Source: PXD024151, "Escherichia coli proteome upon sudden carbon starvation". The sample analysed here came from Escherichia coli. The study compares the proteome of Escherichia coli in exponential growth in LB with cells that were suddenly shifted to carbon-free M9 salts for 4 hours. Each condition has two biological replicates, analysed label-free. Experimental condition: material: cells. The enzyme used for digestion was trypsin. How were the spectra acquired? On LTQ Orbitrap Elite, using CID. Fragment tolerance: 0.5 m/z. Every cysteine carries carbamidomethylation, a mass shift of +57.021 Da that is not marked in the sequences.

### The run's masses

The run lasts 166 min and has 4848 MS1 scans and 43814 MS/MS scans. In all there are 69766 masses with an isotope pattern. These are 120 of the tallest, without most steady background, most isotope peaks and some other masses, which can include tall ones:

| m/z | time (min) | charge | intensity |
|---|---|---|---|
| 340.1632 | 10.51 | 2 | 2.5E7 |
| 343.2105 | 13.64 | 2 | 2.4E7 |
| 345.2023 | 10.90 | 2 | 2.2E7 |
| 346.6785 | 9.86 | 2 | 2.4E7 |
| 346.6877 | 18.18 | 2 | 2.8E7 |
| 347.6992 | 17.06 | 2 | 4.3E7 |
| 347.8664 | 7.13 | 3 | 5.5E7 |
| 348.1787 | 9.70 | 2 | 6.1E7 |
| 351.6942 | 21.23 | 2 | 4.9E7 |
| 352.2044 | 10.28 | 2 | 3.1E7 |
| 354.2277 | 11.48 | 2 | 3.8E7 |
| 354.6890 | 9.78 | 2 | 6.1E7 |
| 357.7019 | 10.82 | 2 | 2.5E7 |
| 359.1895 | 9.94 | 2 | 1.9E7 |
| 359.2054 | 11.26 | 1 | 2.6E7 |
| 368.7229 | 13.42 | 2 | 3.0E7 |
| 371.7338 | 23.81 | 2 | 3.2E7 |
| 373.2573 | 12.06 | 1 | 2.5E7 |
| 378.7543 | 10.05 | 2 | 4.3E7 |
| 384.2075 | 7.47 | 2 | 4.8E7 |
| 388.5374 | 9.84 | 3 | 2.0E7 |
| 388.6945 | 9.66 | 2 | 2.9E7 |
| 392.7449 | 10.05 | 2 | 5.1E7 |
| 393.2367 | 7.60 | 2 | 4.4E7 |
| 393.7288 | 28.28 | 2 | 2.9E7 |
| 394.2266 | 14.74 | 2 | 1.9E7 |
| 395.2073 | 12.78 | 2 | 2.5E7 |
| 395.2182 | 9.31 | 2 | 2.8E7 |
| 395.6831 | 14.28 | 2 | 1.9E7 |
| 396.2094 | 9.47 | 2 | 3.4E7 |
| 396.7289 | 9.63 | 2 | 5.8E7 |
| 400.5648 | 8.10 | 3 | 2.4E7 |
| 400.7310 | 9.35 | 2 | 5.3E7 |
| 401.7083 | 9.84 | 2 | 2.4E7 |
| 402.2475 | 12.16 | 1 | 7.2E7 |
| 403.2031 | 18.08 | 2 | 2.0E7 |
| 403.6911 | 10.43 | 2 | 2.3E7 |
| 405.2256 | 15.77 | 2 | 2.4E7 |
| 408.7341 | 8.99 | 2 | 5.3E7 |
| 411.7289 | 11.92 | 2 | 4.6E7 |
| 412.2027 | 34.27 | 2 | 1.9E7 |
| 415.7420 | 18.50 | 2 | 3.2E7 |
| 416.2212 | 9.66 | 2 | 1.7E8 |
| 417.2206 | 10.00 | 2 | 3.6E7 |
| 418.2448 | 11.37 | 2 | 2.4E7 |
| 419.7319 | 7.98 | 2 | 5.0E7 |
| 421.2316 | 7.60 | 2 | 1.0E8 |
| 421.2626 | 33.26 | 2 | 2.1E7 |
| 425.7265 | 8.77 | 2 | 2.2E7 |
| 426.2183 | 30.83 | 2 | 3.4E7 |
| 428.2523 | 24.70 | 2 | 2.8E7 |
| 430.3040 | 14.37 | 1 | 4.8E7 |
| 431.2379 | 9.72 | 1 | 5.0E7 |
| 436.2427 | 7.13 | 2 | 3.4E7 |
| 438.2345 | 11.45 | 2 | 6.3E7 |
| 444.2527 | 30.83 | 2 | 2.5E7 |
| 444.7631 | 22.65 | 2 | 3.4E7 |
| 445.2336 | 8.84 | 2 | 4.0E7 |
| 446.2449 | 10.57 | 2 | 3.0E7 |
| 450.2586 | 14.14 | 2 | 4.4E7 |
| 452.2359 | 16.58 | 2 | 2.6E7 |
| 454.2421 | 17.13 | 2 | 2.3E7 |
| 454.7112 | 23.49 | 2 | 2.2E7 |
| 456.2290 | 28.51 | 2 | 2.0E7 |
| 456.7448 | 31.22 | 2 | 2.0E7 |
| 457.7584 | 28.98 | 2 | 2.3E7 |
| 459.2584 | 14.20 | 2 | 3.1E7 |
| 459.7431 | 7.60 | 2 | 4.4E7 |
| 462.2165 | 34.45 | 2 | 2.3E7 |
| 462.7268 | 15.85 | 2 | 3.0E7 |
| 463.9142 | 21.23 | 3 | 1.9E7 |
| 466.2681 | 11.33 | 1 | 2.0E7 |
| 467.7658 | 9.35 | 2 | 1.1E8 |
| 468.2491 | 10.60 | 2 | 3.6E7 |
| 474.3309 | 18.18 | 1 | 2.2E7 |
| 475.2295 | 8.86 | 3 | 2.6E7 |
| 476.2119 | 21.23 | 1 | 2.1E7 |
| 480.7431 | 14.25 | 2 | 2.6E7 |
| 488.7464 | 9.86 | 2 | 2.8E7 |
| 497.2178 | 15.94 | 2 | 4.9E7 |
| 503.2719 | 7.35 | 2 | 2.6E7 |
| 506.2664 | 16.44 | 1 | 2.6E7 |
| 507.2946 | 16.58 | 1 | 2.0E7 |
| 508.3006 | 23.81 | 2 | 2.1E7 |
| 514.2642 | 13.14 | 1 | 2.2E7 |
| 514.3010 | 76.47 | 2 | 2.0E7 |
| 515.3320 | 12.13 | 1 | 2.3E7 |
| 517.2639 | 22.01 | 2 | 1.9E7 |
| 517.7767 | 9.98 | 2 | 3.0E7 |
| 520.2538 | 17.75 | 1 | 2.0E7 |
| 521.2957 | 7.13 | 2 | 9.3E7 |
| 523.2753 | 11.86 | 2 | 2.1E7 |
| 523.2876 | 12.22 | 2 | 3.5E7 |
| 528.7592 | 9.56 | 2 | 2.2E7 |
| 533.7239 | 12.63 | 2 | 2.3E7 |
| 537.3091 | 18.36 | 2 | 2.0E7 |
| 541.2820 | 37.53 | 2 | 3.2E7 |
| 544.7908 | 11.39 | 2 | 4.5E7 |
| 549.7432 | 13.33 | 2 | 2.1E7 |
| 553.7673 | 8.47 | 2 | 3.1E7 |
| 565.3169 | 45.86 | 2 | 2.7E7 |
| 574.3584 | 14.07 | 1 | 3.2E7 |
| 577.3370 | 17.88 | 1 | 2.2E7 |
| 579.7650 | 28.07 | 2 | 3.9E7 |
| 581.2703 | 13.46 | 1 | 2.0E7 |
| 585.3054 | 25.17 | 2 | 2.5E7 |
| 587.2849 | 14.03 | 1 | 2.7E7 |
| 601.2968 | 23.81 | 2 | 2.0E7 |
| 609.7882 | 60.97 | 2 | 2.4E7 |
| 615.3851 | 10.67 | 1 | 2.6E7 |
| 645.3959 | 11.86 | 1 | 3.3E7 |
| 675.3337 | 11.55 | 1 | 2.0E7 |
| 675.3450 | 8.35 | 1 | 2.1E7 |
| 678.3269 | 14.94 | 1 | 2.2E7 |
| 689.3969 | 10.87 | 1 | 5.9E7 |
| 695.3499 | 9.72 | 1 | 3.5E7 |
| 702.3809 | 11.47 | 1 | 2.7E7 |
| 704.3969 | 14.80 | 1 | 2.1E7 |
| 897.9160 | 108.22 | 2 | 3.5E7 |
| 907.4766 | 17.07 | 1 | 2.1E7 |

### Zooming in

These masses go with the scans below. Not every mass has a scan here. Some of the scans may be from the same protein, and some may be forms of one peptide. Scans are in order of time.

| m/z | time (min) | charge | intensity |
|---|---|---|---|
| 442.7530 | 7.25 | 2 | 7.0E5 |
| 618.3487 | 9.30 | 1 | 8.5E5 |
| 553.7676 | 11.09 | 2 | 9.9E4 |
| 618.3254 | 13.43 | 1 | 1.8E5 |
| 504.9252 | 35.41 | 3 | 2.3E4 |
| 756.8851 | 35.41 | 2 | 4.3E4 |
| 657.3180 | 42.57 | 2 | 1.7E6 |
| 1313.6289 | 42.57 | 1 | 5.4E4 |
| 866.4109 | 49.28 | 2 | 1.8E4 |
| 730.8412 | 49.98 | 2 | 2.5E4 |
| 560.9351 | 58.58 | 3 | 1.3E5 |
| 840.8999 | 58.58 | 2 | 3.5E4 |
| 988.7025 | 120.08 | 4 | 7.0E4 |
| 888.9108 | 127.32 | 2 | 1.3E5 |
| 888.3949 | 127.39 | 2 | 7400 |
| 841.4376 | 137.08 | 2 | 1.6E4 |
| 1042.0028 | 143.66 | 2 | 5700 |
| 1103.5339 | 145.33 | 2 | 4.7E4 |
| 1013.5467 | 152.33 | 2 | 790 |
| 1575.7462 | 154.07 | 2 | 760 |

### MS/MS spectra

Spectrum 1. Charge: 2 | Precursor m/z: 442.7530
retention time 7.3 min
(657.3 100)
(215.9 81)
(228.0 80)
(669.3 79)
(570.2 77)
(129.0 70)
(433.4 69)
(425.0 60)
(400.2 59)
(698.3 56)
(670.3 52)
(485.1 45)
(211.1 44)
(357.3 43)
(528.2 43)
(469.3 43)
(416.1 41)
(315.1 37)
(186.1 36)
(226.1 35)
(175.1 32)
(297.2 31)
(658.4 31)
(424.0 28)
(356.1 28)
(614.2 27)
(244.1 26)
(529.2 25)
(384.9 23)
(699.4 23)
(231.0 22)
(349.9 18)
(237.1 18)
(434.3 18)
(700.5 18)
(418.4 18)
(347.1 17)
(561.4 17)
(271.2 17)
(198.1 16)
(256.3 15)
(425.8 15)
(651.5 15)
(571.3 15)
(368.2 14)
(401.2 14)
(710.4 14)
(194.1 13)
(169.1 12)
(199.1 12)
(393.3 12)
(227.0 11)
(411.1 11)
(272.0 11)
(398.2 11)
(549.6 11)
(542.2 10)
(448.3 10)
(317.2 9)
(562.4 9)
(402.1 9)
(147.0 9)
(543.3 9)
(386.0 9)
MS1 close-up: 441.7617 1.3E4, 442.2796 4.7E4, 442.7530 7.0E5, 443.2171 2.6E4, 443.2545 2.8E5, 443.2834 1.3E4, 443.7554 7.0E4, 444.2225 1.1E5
Sequence: VQEQPKR - 0.98
Fragment annotation:
ion	m/z
y1	175.1
b2-NH3	211.1
b2	228.0
b3	357.3
y6 2+	393.3
y3	400.2
y3 13C	401.2
precursor-H2O 2+	433.4
b4	485.1
y4	528.2
y5	657.3
y5 13C	658.4
b6	710.4

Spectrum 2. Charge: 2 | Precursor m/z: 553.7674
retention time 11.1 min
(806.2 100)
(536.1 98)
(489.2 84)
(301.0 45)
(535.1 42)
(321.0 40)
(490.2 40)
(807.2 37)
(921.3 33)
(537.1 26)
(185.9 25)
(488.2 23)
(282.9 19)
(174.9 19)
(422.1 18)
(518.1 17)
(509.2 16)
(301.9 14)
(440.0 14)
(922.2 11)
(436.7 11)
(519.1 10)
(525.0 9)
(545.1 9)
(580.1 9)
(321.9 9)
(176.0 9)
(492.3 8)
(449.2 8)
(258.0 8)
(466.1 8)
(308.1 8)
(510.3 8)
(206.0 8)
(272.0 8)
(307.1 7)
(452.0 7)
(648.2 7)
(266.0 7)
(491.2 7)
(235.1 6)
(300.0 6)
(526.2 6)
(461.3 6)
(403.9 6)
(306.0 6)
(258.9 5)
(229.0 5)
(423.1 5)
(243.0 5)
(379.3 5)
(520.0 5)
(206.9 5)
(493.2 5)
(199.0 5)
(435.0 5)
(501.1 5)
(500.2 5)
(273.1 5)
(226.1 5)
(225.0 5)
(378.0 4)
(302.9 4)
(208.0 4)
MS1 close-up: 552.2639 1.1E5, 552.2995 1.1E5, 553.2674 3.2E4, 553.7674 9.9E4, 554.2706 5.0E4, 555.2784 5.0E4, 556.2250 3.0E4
Sequence: GKDPENYQR - 0.99
Fragment annotation:
ion	m/z
y1	174.9
b2	185.9
b3-H2O	282.9
b3	301.0
b6 2+	321.0
y3	466.1
y8 2+	525.0
y4	580.1
y6	806.2
y6 13C	807.2
y7	921.3
y7 13C	922.2

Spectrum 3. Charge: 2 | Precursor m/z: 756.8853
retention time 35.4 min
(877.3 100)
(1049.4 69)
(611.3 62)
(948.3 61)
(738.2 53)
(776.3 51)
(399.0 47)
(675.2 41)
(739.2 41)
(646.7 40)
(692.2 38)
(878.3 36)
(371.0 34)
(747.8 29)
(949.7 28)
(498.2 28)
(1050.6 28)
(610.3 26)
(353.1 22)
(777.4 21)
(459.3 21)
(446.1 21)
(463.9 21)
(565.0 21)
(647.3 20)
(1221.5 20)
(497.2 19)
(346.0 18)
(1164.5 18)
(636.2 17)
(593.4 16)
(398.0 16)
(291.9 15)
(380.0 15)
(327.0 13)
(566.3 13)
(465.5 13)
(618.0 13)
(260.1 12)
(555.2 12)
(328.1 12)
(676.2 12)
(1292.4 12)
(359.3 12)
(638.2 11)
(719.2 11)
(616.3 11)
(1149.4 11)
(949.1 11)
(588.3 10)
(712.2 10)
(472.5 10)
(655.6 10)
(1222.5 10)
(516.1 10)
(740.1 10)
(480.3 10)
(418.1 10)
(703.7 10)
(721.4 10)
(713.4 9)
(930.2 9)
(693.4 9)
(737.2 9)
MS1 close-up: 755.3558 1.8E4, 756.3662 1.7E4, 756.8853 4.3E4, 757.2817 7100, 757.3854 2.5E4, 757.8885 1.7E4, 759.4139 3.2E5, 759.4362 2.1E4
Sequence: GYAGDTATTSEIKAK - 0.99
Fragment annotation:
ion	m/z
b3	291.9
y3	346.0
b5-H2O	446.1
y4	459.3
b5	463.9
b6	565.0
y5	588.3
y12 2+	611.3
b7-H2O	618.0
b7	636.2
y13 2+	646.7
y6	675.2
y6 13C	676.2
b8-H2O	719.2
b8	737.2
precursor-H2O 2+	747.8
y7	776.3
y7 13C	777.4
y8	877.3
y8 13C	878.3
y9	948.3
y9 13C	949.1
y10	1049.4
y10 13C	1050.6
y11	1164.5
y12	1221.5
y12 13C	1222.5
y13	1292.4

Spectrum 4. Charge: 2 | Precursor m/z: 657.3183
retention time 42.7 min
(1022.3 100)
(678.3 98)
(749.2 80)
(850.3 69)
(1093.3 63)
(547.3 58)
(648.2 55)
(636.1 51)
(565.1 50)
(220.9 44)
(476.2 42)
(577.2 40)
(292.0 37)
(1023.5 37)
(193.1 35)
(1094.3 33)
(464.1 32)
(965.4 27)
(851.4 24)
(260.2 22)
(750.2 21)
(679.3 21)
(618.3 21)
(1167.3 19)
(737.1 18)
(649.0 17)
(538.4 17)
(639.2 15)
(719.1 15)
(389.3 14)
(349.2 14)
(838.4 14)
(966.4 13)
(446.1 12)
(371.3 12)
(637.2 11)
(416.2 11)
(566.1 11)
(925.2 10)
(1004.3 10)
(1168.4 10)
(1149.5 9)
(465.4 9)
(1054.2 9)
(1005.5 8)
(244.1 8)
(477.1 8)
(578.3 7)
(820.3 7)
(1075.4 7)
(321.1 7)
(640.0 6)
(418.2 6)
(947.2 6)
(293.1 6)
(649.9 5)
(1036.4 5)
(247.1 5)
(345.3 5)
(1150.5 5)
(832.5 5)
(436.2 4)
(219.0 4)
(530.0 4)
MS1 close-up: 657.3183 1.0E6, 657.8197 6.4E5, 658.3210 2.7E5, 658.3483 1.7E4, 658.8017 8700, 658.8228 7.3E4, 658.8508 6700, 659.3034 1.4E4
Relative to scan 3, this peptide measures about 199.13 Da lighter. Recurring here: that scan's b3, b5, b6, b7 and b8. Moved by the same mass: that scan's y4 to 260.2 (y2 here), y5 to 389.3 (y3 here), y6 to 476.2 (y4 here), y7 to 577.2 (y5 here), y8 to 678.3 (y6 here).
Sequence: GYAGDTATTSEIK - 0.99
Fragment annotation:
ion	m/z
a2	193.1
b2	220.9
y2	260.2
b3	292.0
a4	321.1
y3	389.3
b5-H2O	446.1
b5	464.1
y4	476.2
y4 13C	477.1
y11 2+	547.3
b6	565.1
b6 13C	566.1
y5	577.2
y5 13C	578.3
b7	636.1
b7 13C	637.2
precursor-H2O 2+	648.2
y6	678.3
y6 13C	679.3
b8-H2O	719.1
b8	737.1
y7	749.2
y7 13C	750.2
b9-H2O	820.3
y8	850.3
y8 13C	851.4
b10	925.2
y9-H2O	947.2
y9	965.4
y9 13C	966.4
y10-H2O	1004.3
y10-H2O 13C	1005.5
y10	1022.3
y10 13C	1023.5
b11-H2O	1036.4
b11	1054.2
y11-H2O	1075.4
y11	1093.3
y11 13C	1094.3
b12-H2O	1149.5
b12-H2O 13C	1150.5
b12	1167.3
b12 13C	1168.4

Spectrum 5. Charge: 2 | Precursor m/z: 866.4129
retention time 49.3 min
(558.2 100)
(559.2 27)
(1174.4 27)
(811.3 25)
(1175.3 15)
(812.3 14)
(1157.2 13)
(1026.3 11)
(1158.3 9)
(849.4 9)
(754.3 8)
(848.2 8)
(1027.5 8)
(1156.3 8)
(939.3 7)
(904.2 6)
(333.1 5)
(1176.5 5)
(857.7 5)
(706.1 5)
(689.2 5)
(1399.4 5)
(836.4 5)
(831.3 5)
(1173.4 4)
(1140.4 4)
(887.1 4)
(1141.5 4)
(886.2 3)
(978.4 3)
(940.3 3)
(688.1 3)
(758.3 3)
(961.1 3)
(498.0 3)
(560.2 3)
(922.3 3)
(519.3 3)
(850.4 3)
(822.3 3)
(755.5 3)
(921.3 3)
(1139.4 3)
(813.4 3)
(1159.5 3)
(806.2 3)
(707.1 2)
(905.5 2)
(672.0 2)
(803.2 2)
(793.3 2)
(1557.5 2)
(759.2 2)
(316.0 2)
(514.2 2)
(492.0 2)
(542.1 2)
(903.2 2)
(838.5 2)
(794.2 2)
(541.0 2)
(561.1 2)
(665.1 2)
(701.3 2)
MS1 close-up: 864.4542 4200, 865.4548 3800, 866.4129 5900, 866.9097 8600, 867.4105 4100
Sequence: SQDNNFSQGPVPQSAR - 0.99
Fragment annotation:
ion	m/z
y3-NH3	316.0
y3	333.1
b5-NH3	542.1
y5	558.2
b6-H2O	688.1
b6-NH3	689.2
b6	706.1
b6 13C	707.1
y7	754.3
y7 13C	755.5
y8	811.3
y8 13C	812.3
b8-H2O	903.2
b8-NH3	904.2
y9-NH3	922.3
y9	939.3
y9 13C	940.3
b9	978.4
y10	1026.3
y10 13C	1027.5
b11-H2O	1156.3
b11-NH3	1157.2
b11-NH3 13C	1158.3
y11	1173.4
b11	1174.4
b11 13C	1175.3
b13	1399.4
b15	1557.5

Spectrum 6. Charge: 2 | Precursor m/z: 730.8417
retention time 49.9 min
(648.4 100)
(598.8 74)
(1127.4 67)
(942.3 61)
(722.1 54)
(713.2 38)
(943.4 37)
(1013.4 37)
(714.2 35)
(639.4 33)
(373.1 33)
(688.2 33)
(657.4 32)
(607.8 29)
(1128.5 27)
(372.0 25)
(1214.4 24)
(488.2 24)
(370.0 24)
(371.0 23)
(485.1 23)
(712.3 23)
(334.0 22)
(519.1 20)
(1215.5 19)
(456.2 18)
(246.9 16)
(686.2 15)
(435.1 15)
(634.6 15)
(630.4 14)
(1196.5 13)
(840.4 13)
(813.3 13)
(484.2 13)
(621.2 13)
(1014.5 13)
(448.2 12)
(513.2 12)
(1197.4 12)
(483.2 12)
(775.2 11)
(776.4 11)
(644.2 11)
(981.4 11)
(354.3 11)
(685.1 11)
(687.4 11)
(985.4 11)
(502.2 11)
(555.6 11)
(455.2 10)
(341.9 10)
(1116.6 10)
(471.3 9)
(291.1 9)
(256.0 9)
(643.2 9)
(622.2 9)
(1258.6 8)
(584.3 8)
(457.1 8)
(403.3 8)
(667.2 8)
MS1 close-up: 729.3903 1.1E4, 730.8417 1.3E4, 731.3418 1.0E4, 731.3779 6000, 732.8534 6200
Sequence: TTAAMTHVEANSVE - 0.99
Fragment annotation:
ion	m/z
y2	246.9
b3-H2O	256.0
y3	334.0
y4 or a5	448.2
y5	519.1
b13 2+	657.4
a7	686.2
precursor-H2O 2+	722.1
b8	813.3
b9	942.3
b9 13C	943.4
y9	985.4
b10	1013.4
b10 13C	1014.5
b11	1127.4
b11 13C	1128.5
b12-H2O	1196.5
b12	1214.4
b12 13C	1215.5
y12	1258.6

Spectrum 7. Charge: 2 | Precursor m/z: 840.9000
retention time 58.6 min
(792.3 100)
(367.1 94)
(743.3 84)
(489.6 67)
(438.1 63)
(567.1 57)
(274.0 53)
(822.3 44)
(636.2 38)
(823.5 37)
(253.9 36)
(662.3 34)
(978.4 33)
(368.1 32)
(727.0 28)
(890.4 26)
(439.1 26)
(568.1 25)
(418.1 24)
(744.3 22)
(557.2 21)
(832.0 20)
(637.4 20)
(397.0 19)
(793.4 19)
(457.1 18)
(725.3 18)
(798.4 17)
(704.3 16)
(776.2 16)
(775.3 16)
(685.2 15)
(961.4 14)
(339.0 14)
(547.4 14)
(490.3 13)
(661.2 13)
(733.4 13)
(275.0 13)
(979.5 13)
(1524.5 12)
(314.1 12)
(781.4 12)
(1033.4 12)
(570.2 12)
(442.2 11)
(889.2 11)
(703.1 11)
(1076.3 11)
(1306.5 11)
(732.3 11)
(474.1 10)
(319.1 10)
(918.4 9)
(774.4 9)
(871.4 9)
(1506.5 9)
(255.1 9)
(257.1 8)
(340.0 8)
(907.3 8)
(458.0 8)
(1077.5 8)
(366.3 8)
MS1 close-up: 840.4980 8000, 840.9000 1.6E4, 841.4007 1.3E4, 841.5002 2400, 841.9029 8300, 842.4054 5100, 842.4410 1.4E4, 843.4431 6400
Sequence: VEETEDADAFRVSGR - 0.99
Fragment annotation:
ion	m/z
y3	319.1
y4	418.1
y9 2+	489.6
y10 2+	547.4
y5-NH3	557.2
b5-H2O	570.2
y12 2+	662.3
b6-H2O	685.2
b6	703.1
y6-NH3	704.3
b13 2+	725.3
y13 2+	727.0
b7 or y7-H2O	774.4
y7-NH3	775.3
y7	792.3
y7 13C	793.4
precursor-H2O 2+	832.0
b8	889.2
y8-NH3	890.4
y8	907.3
y9-NH3	961.4
y9	978.4
y9 13C	979.5
y10-NH3	1076.3
y12-NH3	1306.5
b14	1506.5

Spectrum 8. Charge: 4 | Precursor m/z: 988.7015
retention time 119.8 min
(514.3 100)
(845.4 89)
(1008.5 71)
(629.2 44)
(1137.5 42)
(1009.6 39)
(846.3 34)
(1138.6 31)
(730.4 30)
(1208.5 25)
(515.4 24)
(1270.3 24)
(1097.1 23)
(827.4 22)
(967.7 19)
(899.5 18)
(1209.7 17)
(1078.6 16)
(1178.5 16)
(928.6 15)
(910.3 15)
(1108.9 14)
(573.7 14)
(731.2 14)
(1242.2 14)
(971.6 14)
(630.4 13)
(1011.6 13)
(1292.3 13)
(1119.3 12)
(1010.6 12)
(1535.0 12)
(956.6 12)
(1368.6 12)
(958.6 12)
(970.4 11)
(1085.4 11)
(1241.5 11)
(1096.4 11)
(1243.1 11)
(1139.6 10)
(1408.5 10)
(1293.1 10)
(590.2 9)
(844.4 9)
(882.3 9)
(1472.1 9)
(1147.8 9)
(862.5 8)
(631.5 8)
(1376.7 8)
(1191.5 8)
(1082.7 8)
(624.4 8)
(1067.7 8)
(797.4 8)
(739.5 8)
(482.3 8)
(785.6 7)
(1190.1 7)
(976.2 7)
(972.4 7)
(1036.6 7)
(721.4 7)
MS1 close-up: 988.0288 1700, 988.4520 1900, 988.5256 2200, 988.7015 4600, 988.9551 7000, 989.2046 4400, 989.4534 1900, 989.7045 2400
Sequence: DGKAETYFVALDDTGHVINSGYQTCAEYDTDPQAAK picked at isotope +1 - 0.85
Fragment annotation:
ion	m/z
y5	514.3
y5 13C	515.4
y6	629.2
y6 13C	630.4
y7	730.4
b22 3+	785.6
y8	845.4
y8 13C	846.3
y9	1008.5
y9 13C	1009.6
b20 2+	1067.7
y10	1137.5
y10 13C	1138.6
b11-NH3	1178.5
y11-NH3	1191.5
y11	1208.5
y11 13C	1209.7
b23 2+	1241.5
b24 2+	1292.3
y12	1368.6
b27 2+	1472.1

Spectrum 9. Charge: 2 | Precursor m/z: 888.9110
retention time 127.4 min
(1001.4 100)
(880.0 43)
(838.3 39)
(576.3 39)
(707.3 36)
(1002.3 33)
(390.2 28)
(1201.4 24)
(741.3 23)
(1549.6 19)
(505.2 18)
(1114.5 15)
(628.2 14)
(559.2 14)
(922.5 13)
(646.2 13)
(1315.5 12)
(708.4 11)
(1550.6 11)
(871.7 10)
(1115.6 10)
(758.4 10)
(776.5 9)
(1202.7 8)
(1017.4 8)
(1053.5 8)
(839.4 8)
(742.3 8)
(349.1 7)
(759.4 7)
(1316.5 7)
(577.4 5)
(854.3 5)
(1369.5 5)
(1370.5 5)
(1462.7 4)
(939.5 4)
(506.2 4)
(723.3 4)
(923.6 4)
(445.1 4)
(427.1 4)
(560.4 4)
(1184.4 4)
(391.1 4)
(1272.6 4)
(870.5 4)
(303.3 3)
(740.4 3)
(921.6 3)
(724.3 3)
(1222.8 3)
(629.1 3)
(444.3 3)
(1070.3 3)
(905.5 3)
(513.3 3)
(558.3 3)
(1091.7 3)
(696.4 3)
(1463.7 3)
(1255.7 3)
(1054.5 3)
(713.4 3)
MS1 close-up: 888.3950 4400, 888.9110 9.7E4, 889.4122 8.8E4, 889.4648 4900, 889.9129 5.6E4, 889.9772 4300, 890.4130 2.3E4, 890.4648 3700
Sequence: QVSFNSIYMMADSGAR - 0.99
Fragment annotation:
ion	m/z
y3	303.3
y4	390.2
y4 13C	391.1
b4-H2O	444.3
b4-NH3	445.1
y5	505.2
y5 13C	506.2
b5-NH3 or y6-NH3	559.2
y6 or b5	576.3
b6-NH3	646.2
y7	707.3
y7 13C	708.4
b7-H2O	758.4
b7	776.5
y8	838.3
y8 13C	839.4
precursor-H2O 2+	880.0
b8-NH3	922.5
b8-NH3 13C	923.6
b8	939.5
y9	1001.4
y9 13C	1002.3
b9-NH3	1053.5
b9-NH3 13C	1054.5
y10	1114.5
y10 13C	1115.6
y11 or b10	1201.4
b11	1272.6
y12	1315.5
y12 13C	1316.5
b12-H2O	1369.5
b12-H2O 13C	1370.5
y13	1462.7
y13 13C	1463.7
y14	1549.6
y14 13C	1550.6

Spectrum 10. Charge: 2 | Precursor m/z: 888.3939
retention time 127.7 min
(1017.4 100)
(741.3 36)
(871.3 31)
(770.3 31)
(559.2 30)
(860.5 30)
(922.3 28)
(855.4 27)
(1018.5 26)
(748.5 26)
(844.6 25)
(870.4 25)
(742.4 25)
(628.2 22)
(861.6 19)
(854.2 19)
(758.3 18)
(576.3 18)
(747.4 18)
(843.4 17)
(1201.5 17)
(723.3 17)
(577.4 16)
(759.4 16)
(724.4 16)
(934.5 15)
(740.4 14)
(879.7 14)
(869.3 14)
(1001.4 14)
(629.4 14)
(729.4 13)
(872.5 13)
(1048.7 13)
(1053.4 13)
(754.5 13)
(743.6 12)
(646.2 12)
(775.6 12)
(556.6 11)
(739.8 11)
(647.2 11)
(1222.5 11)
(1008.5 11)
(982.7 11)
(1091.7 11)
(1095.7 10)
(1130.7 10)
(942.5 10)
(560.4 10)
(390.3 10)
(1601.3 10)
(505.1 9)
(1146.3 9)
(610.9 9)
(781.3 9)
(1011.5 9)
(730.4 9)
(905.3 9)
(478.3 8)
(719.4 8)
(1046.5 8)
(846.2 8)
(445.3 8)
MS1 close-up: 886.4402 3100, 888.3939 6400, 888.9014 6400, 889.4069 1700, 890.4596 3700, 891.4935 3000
Sequence: (pyro)-QVSFNSIYMM(ox)ADSGAR - 0.98
Fragment annotation:
ion	m/z
y4	390.3
b4	445.3
y5	505.1
b5	559.2
b5 13C	560.4
y6	576.3
b6-H2O	628.2
b6	646.2
y7	723.3
y13 2+	739.8
b7-H2O	741.3
y8	854.2
b8-NH3	905.3
b8	922.3
y9	1017.4
y9 13C	1018.5
b9	1053.4
y10	1130.7

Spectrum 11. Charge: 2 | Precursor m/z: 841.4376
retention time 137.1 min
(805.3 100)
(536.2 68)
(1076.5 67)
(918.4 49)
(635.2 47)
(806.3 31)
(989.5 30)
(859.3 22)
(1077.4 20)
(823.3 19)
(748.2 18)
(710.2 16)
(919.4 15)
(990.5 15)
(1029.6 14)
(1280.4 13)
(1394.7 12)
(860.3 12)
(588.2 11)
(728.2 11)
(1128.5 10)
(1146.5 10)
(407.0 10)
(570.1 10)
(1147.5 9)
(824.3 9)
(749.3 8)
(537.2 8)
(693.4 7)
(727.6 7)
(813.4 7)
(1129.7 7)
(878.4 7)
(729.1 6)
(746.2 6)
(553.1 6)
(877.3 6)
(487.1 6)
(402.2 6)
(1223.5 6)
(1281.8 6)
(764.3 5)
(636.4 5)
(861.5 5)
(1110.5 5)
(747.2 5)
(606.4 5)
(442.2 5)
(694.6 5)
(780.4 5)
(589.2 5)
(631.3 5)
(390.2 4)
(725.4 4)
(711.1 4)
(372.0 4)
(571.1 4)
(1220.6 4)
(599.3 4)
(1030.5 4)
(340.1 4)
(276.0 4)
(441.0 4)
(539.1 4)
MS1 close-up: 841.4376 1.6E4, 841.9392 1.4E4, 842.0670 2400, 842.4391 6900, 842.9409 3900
Sequence: TSVNGFSALGLVEMTR - 0.99
Fragment annotation:
ion	m/z
y2	276.0
b4	402.2
y3	407.0
b5-H2O	441.0
b5-NH3	442.2
y4	536.2
y4 13C	537.2
b6-H2O	588.2
y5	635.2
y5 13C	636.4
b7	693.4
b8-H2O	746.2
y6	748.2
y6 13C	749.3
b8	764.3
y7	805.3
y7 13C	806.3
b9-H2O	859.3
b9	877.3
y8	918.4
y8 13C	919.4
y9	989.5
y9 13C	990.5
b11-H2O	1029.6
y10	1076.5
y10 13C	1077.4
b12-H2O	1128.5
b12	1146.5
b12 13C	1147.5
y11	1223.5
y13	1394.7

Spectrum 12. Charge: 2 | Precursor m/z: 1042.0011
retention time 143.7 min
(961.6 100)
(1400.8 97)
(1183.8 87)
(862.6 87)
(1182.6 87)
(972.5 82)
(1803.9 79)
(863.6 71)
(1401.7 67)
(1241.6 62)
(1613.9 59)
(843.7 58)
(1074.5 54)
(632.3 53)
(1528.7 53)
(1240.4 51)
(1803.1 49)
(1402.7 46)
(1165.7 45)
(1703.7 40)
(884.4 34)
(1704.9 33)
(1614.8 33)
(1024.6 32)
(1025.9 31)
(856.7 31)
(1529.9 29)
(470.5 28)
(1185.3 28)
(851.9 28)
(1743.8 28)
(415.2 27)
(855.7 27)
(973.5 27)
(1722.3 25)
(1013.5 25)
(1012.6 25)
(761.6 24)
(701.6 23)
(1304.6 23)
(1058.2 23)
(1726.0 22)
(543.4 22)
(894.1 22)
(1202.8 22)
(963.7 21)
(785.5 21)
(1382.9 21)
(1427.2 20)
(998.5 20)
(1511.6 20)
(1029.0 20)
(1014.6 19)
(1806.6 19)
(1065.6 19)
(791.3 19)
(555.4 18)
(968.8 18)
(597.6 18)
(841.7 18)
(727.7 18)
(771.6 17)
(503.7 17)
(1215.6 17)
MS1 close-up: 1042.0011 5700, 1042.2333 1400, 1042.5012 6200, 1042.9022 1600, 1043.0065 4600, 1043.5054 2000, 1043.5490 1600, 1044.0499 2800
Sequence: VQIEPLYNQEQFDVVMM - 0.90
Fragment annotation:
ion	m/z
b4	470.5
b7	843.7
y8	998.5
y13	1613.9
y13 13C	1614.8
b15	1803.1

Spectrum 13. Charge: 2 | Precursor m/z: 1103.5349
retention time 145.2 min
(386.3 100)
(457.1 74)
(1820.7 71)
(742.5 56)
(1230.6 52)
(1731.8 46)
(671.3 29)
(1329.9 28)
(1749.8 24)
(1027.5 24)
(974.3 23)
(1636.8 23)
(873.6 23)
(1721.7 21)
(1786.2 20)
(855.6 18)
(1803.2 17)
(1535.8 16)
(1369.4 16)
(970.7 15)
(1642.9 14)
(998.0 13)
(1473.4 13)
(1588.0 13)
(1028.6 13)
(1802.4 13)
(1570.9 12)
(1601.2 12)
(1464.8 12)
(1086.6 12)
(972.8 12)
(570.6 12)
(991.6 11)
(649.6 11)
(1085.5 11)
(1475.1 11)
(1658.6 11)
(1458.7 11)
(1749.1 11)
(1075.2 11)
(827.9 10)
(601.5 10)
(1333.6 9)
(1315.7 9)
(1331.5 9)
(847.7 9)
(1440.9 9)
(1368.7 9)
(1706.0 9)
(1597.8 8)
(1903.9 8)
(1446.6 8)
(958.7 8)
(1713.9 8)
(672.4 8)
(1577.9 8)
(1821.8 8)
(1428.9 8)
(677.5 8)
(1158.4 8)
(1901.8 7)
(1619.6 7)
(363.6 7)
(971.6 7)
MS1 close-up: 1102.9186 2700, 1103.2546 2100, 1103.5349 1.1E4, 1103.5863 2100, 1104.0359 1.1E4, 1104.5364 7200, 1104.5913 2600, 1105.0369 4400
Sequence: MDTSLAEEVQQTMATLAPNR - 0.99
Fragment annotation:
ion	m/z
y3	386.3
y4	457.1
y5	570.6
b6-H2O	601.5
y6	671.3
y6 13C	672.4
y7	742.5
y8	873.6
y9	974.3
b10-H2O	1086.6
y11	1230.6
b12-H2O	1315.7
y12	1329.9
b12	1333.6
y13-H2O	1440.9
b13-H2O	1446.6
y13	1458.7
b13	1464.8
b14	1535.8
y14	1588.0
b15-NH3	1619.6
b15	1636.8
y15	1658.6
b16-H2O	1731.8
b16	1749.8
b17	1820.7
b17 13C	1821.8

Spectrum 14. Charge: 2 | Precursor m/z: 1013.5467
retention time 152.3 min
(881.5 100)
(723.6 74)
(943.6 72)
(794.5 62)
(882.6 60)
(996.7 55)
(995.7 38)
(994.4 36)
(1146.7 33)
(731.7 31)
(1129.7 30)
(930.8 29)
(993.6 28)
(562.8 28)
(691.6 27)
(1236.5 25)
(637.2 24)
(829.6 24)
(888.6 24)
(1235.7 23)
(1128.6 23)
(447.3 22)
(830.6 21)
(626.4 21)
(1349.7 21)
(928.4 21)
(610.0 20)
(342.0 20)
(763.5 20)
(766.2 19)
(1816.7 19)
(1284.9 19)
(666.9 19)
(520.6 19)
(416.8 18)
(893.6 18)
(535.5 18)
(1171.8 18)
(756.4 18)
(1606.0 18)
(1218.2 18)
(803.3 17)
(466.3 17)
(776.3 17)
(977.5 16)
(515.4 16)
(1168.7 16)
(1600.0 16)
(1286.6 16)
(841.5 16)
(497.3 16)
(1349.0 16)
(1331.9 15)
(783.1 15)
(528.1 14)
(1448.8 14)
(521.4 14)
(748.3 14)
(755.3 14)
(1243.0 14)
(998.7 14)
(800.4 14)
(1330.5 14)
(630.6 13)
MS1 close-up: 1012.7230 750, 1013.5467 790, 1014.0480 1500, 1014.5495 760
Sequence: FGNFLVLQLLSAGAEYQR - 0.90
Fragment annotation:
ion	m/z
b4 or y3	466.3
y6	723.6
a7	763.5
y7	794.5
y8	881.5
y8 13C	882.6
y9-NH3	977.5
y9	994.4
y11	1235.7

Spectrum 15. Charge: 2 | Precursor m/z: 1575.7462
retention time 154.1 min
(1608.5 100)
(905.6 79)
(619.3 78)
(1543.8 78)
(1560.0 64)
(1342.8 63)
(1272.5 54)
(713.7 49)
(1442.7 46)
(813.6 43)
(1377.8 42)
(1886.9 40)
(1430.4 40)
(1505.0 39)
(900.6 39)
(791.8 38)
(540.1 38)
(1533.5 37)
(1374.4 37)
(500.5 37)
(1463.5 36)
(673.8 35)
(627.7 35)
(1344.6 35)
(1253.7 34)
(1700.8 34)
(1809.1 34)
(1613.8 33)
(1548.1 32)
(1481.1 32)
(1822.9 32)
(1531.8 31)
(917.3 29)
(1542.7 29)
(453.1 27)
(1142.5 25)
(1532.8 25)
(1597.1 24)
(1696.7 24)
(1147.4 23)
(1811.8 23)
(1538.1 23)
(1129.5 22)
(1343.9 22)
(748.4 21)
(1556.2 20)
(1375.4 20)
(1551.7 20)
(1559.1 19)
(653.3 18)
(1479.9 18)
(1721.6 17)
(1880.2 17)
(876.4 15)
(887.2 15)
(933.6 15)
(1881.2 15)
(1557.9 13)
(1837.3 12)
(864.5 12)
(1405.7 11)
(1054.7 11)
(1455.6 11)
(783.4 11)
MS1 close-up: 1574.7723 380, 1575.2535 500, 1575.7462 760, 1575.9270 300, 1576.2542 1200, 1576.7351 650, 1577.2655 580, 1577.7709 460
Sequence: AAGEAPAAPQVTAEDASASLAELLN(-nh3)AGLGGSDNE - 0.30
Fragment annotation:
ion	m/z
y8	748.4
b10	864.5
y12	1142.5
y14	1342.8
y14 13C	1343.9
y15	1455.6
y16	1542.7
y17	1613.8
y18	1700.8
b20	1809.1
y20	1886.9

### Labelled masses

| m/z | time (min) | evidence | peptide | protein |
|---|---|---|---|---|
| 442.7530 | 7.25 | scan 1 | VQEQPKR | tonB |
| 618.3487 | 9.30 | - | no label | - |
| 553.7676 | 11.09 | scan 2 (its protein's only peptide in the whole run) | GKDPENYQR | yhaV (rests on one peptide) |
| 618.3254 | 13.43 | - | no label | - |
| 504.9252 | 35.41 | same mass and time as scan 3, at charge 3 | GYAGDTATTSEIKAK | osmY |
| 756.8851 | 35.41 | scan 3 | GYAGDTATTSEIKAK | osmY |
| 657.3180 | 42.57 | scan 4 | GYAGDTATTSEIK | osmY |
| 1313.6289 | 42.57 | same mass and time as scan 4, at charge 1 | GYAGDTATTSEIK | osmY |
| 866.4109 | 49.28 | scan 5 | SQDNNFSQGPVPQSAR | codB |
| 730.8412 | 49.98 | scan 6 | TTAAMTHVEANSVE | codB |
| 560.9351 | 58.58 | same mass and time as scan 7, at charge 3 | VEETEDADAFRVSGR | bipA |
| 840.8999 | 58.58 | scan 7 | VEETEDADAFRVSGR | bipA |
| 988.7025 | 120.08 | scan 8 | DGKAETYFVALDDTGHVINSGYQTCAEYDTDPQAAK picked at isotope +1 | osmE |
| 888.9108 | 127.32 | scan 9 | QVSFNSIYMMADSGAR | rpoC |
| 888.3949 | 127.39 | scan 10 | (pyro)-QVSFNSIYMM(ox)ADSGAR | rpoC |
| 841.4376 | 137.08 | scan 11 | TSVNGFSALGLVEMTR | rng |
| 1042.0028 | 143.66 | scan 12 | VQIEPLYNQEQFDVVMM | rng |
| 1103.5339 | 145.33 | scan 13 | MDTSLAEEVQQTMATLAPNR | entC |
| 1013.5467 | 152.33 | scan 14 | FGNFLVLQLLSAGAEYQR | rlmI |
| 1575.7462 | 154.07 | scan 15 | AAGEAPAAPQVTAEDASASLAELLN(-nh3)AGLGGSDNE (only a guess) | rpoC, if the peptide is right |

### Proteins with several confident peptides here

- Scans 3 and 4: 2 peptides of Osmotically-inducible protein Y (osmY, P0AFH8). These scans cover residues 131-145 of its 201 residues.
- Scans 5 and 6: 2 peptides of Cytosine permease (codB, Q8X691). These scans cover residues 2-17 and 406-419 of its 419 residues.
- Scans 11 and 12: 2 peptides of Ribonuclease G (rng, P0A9J2). These scans cover residues 375-390 and 473-489 of its 489 residues.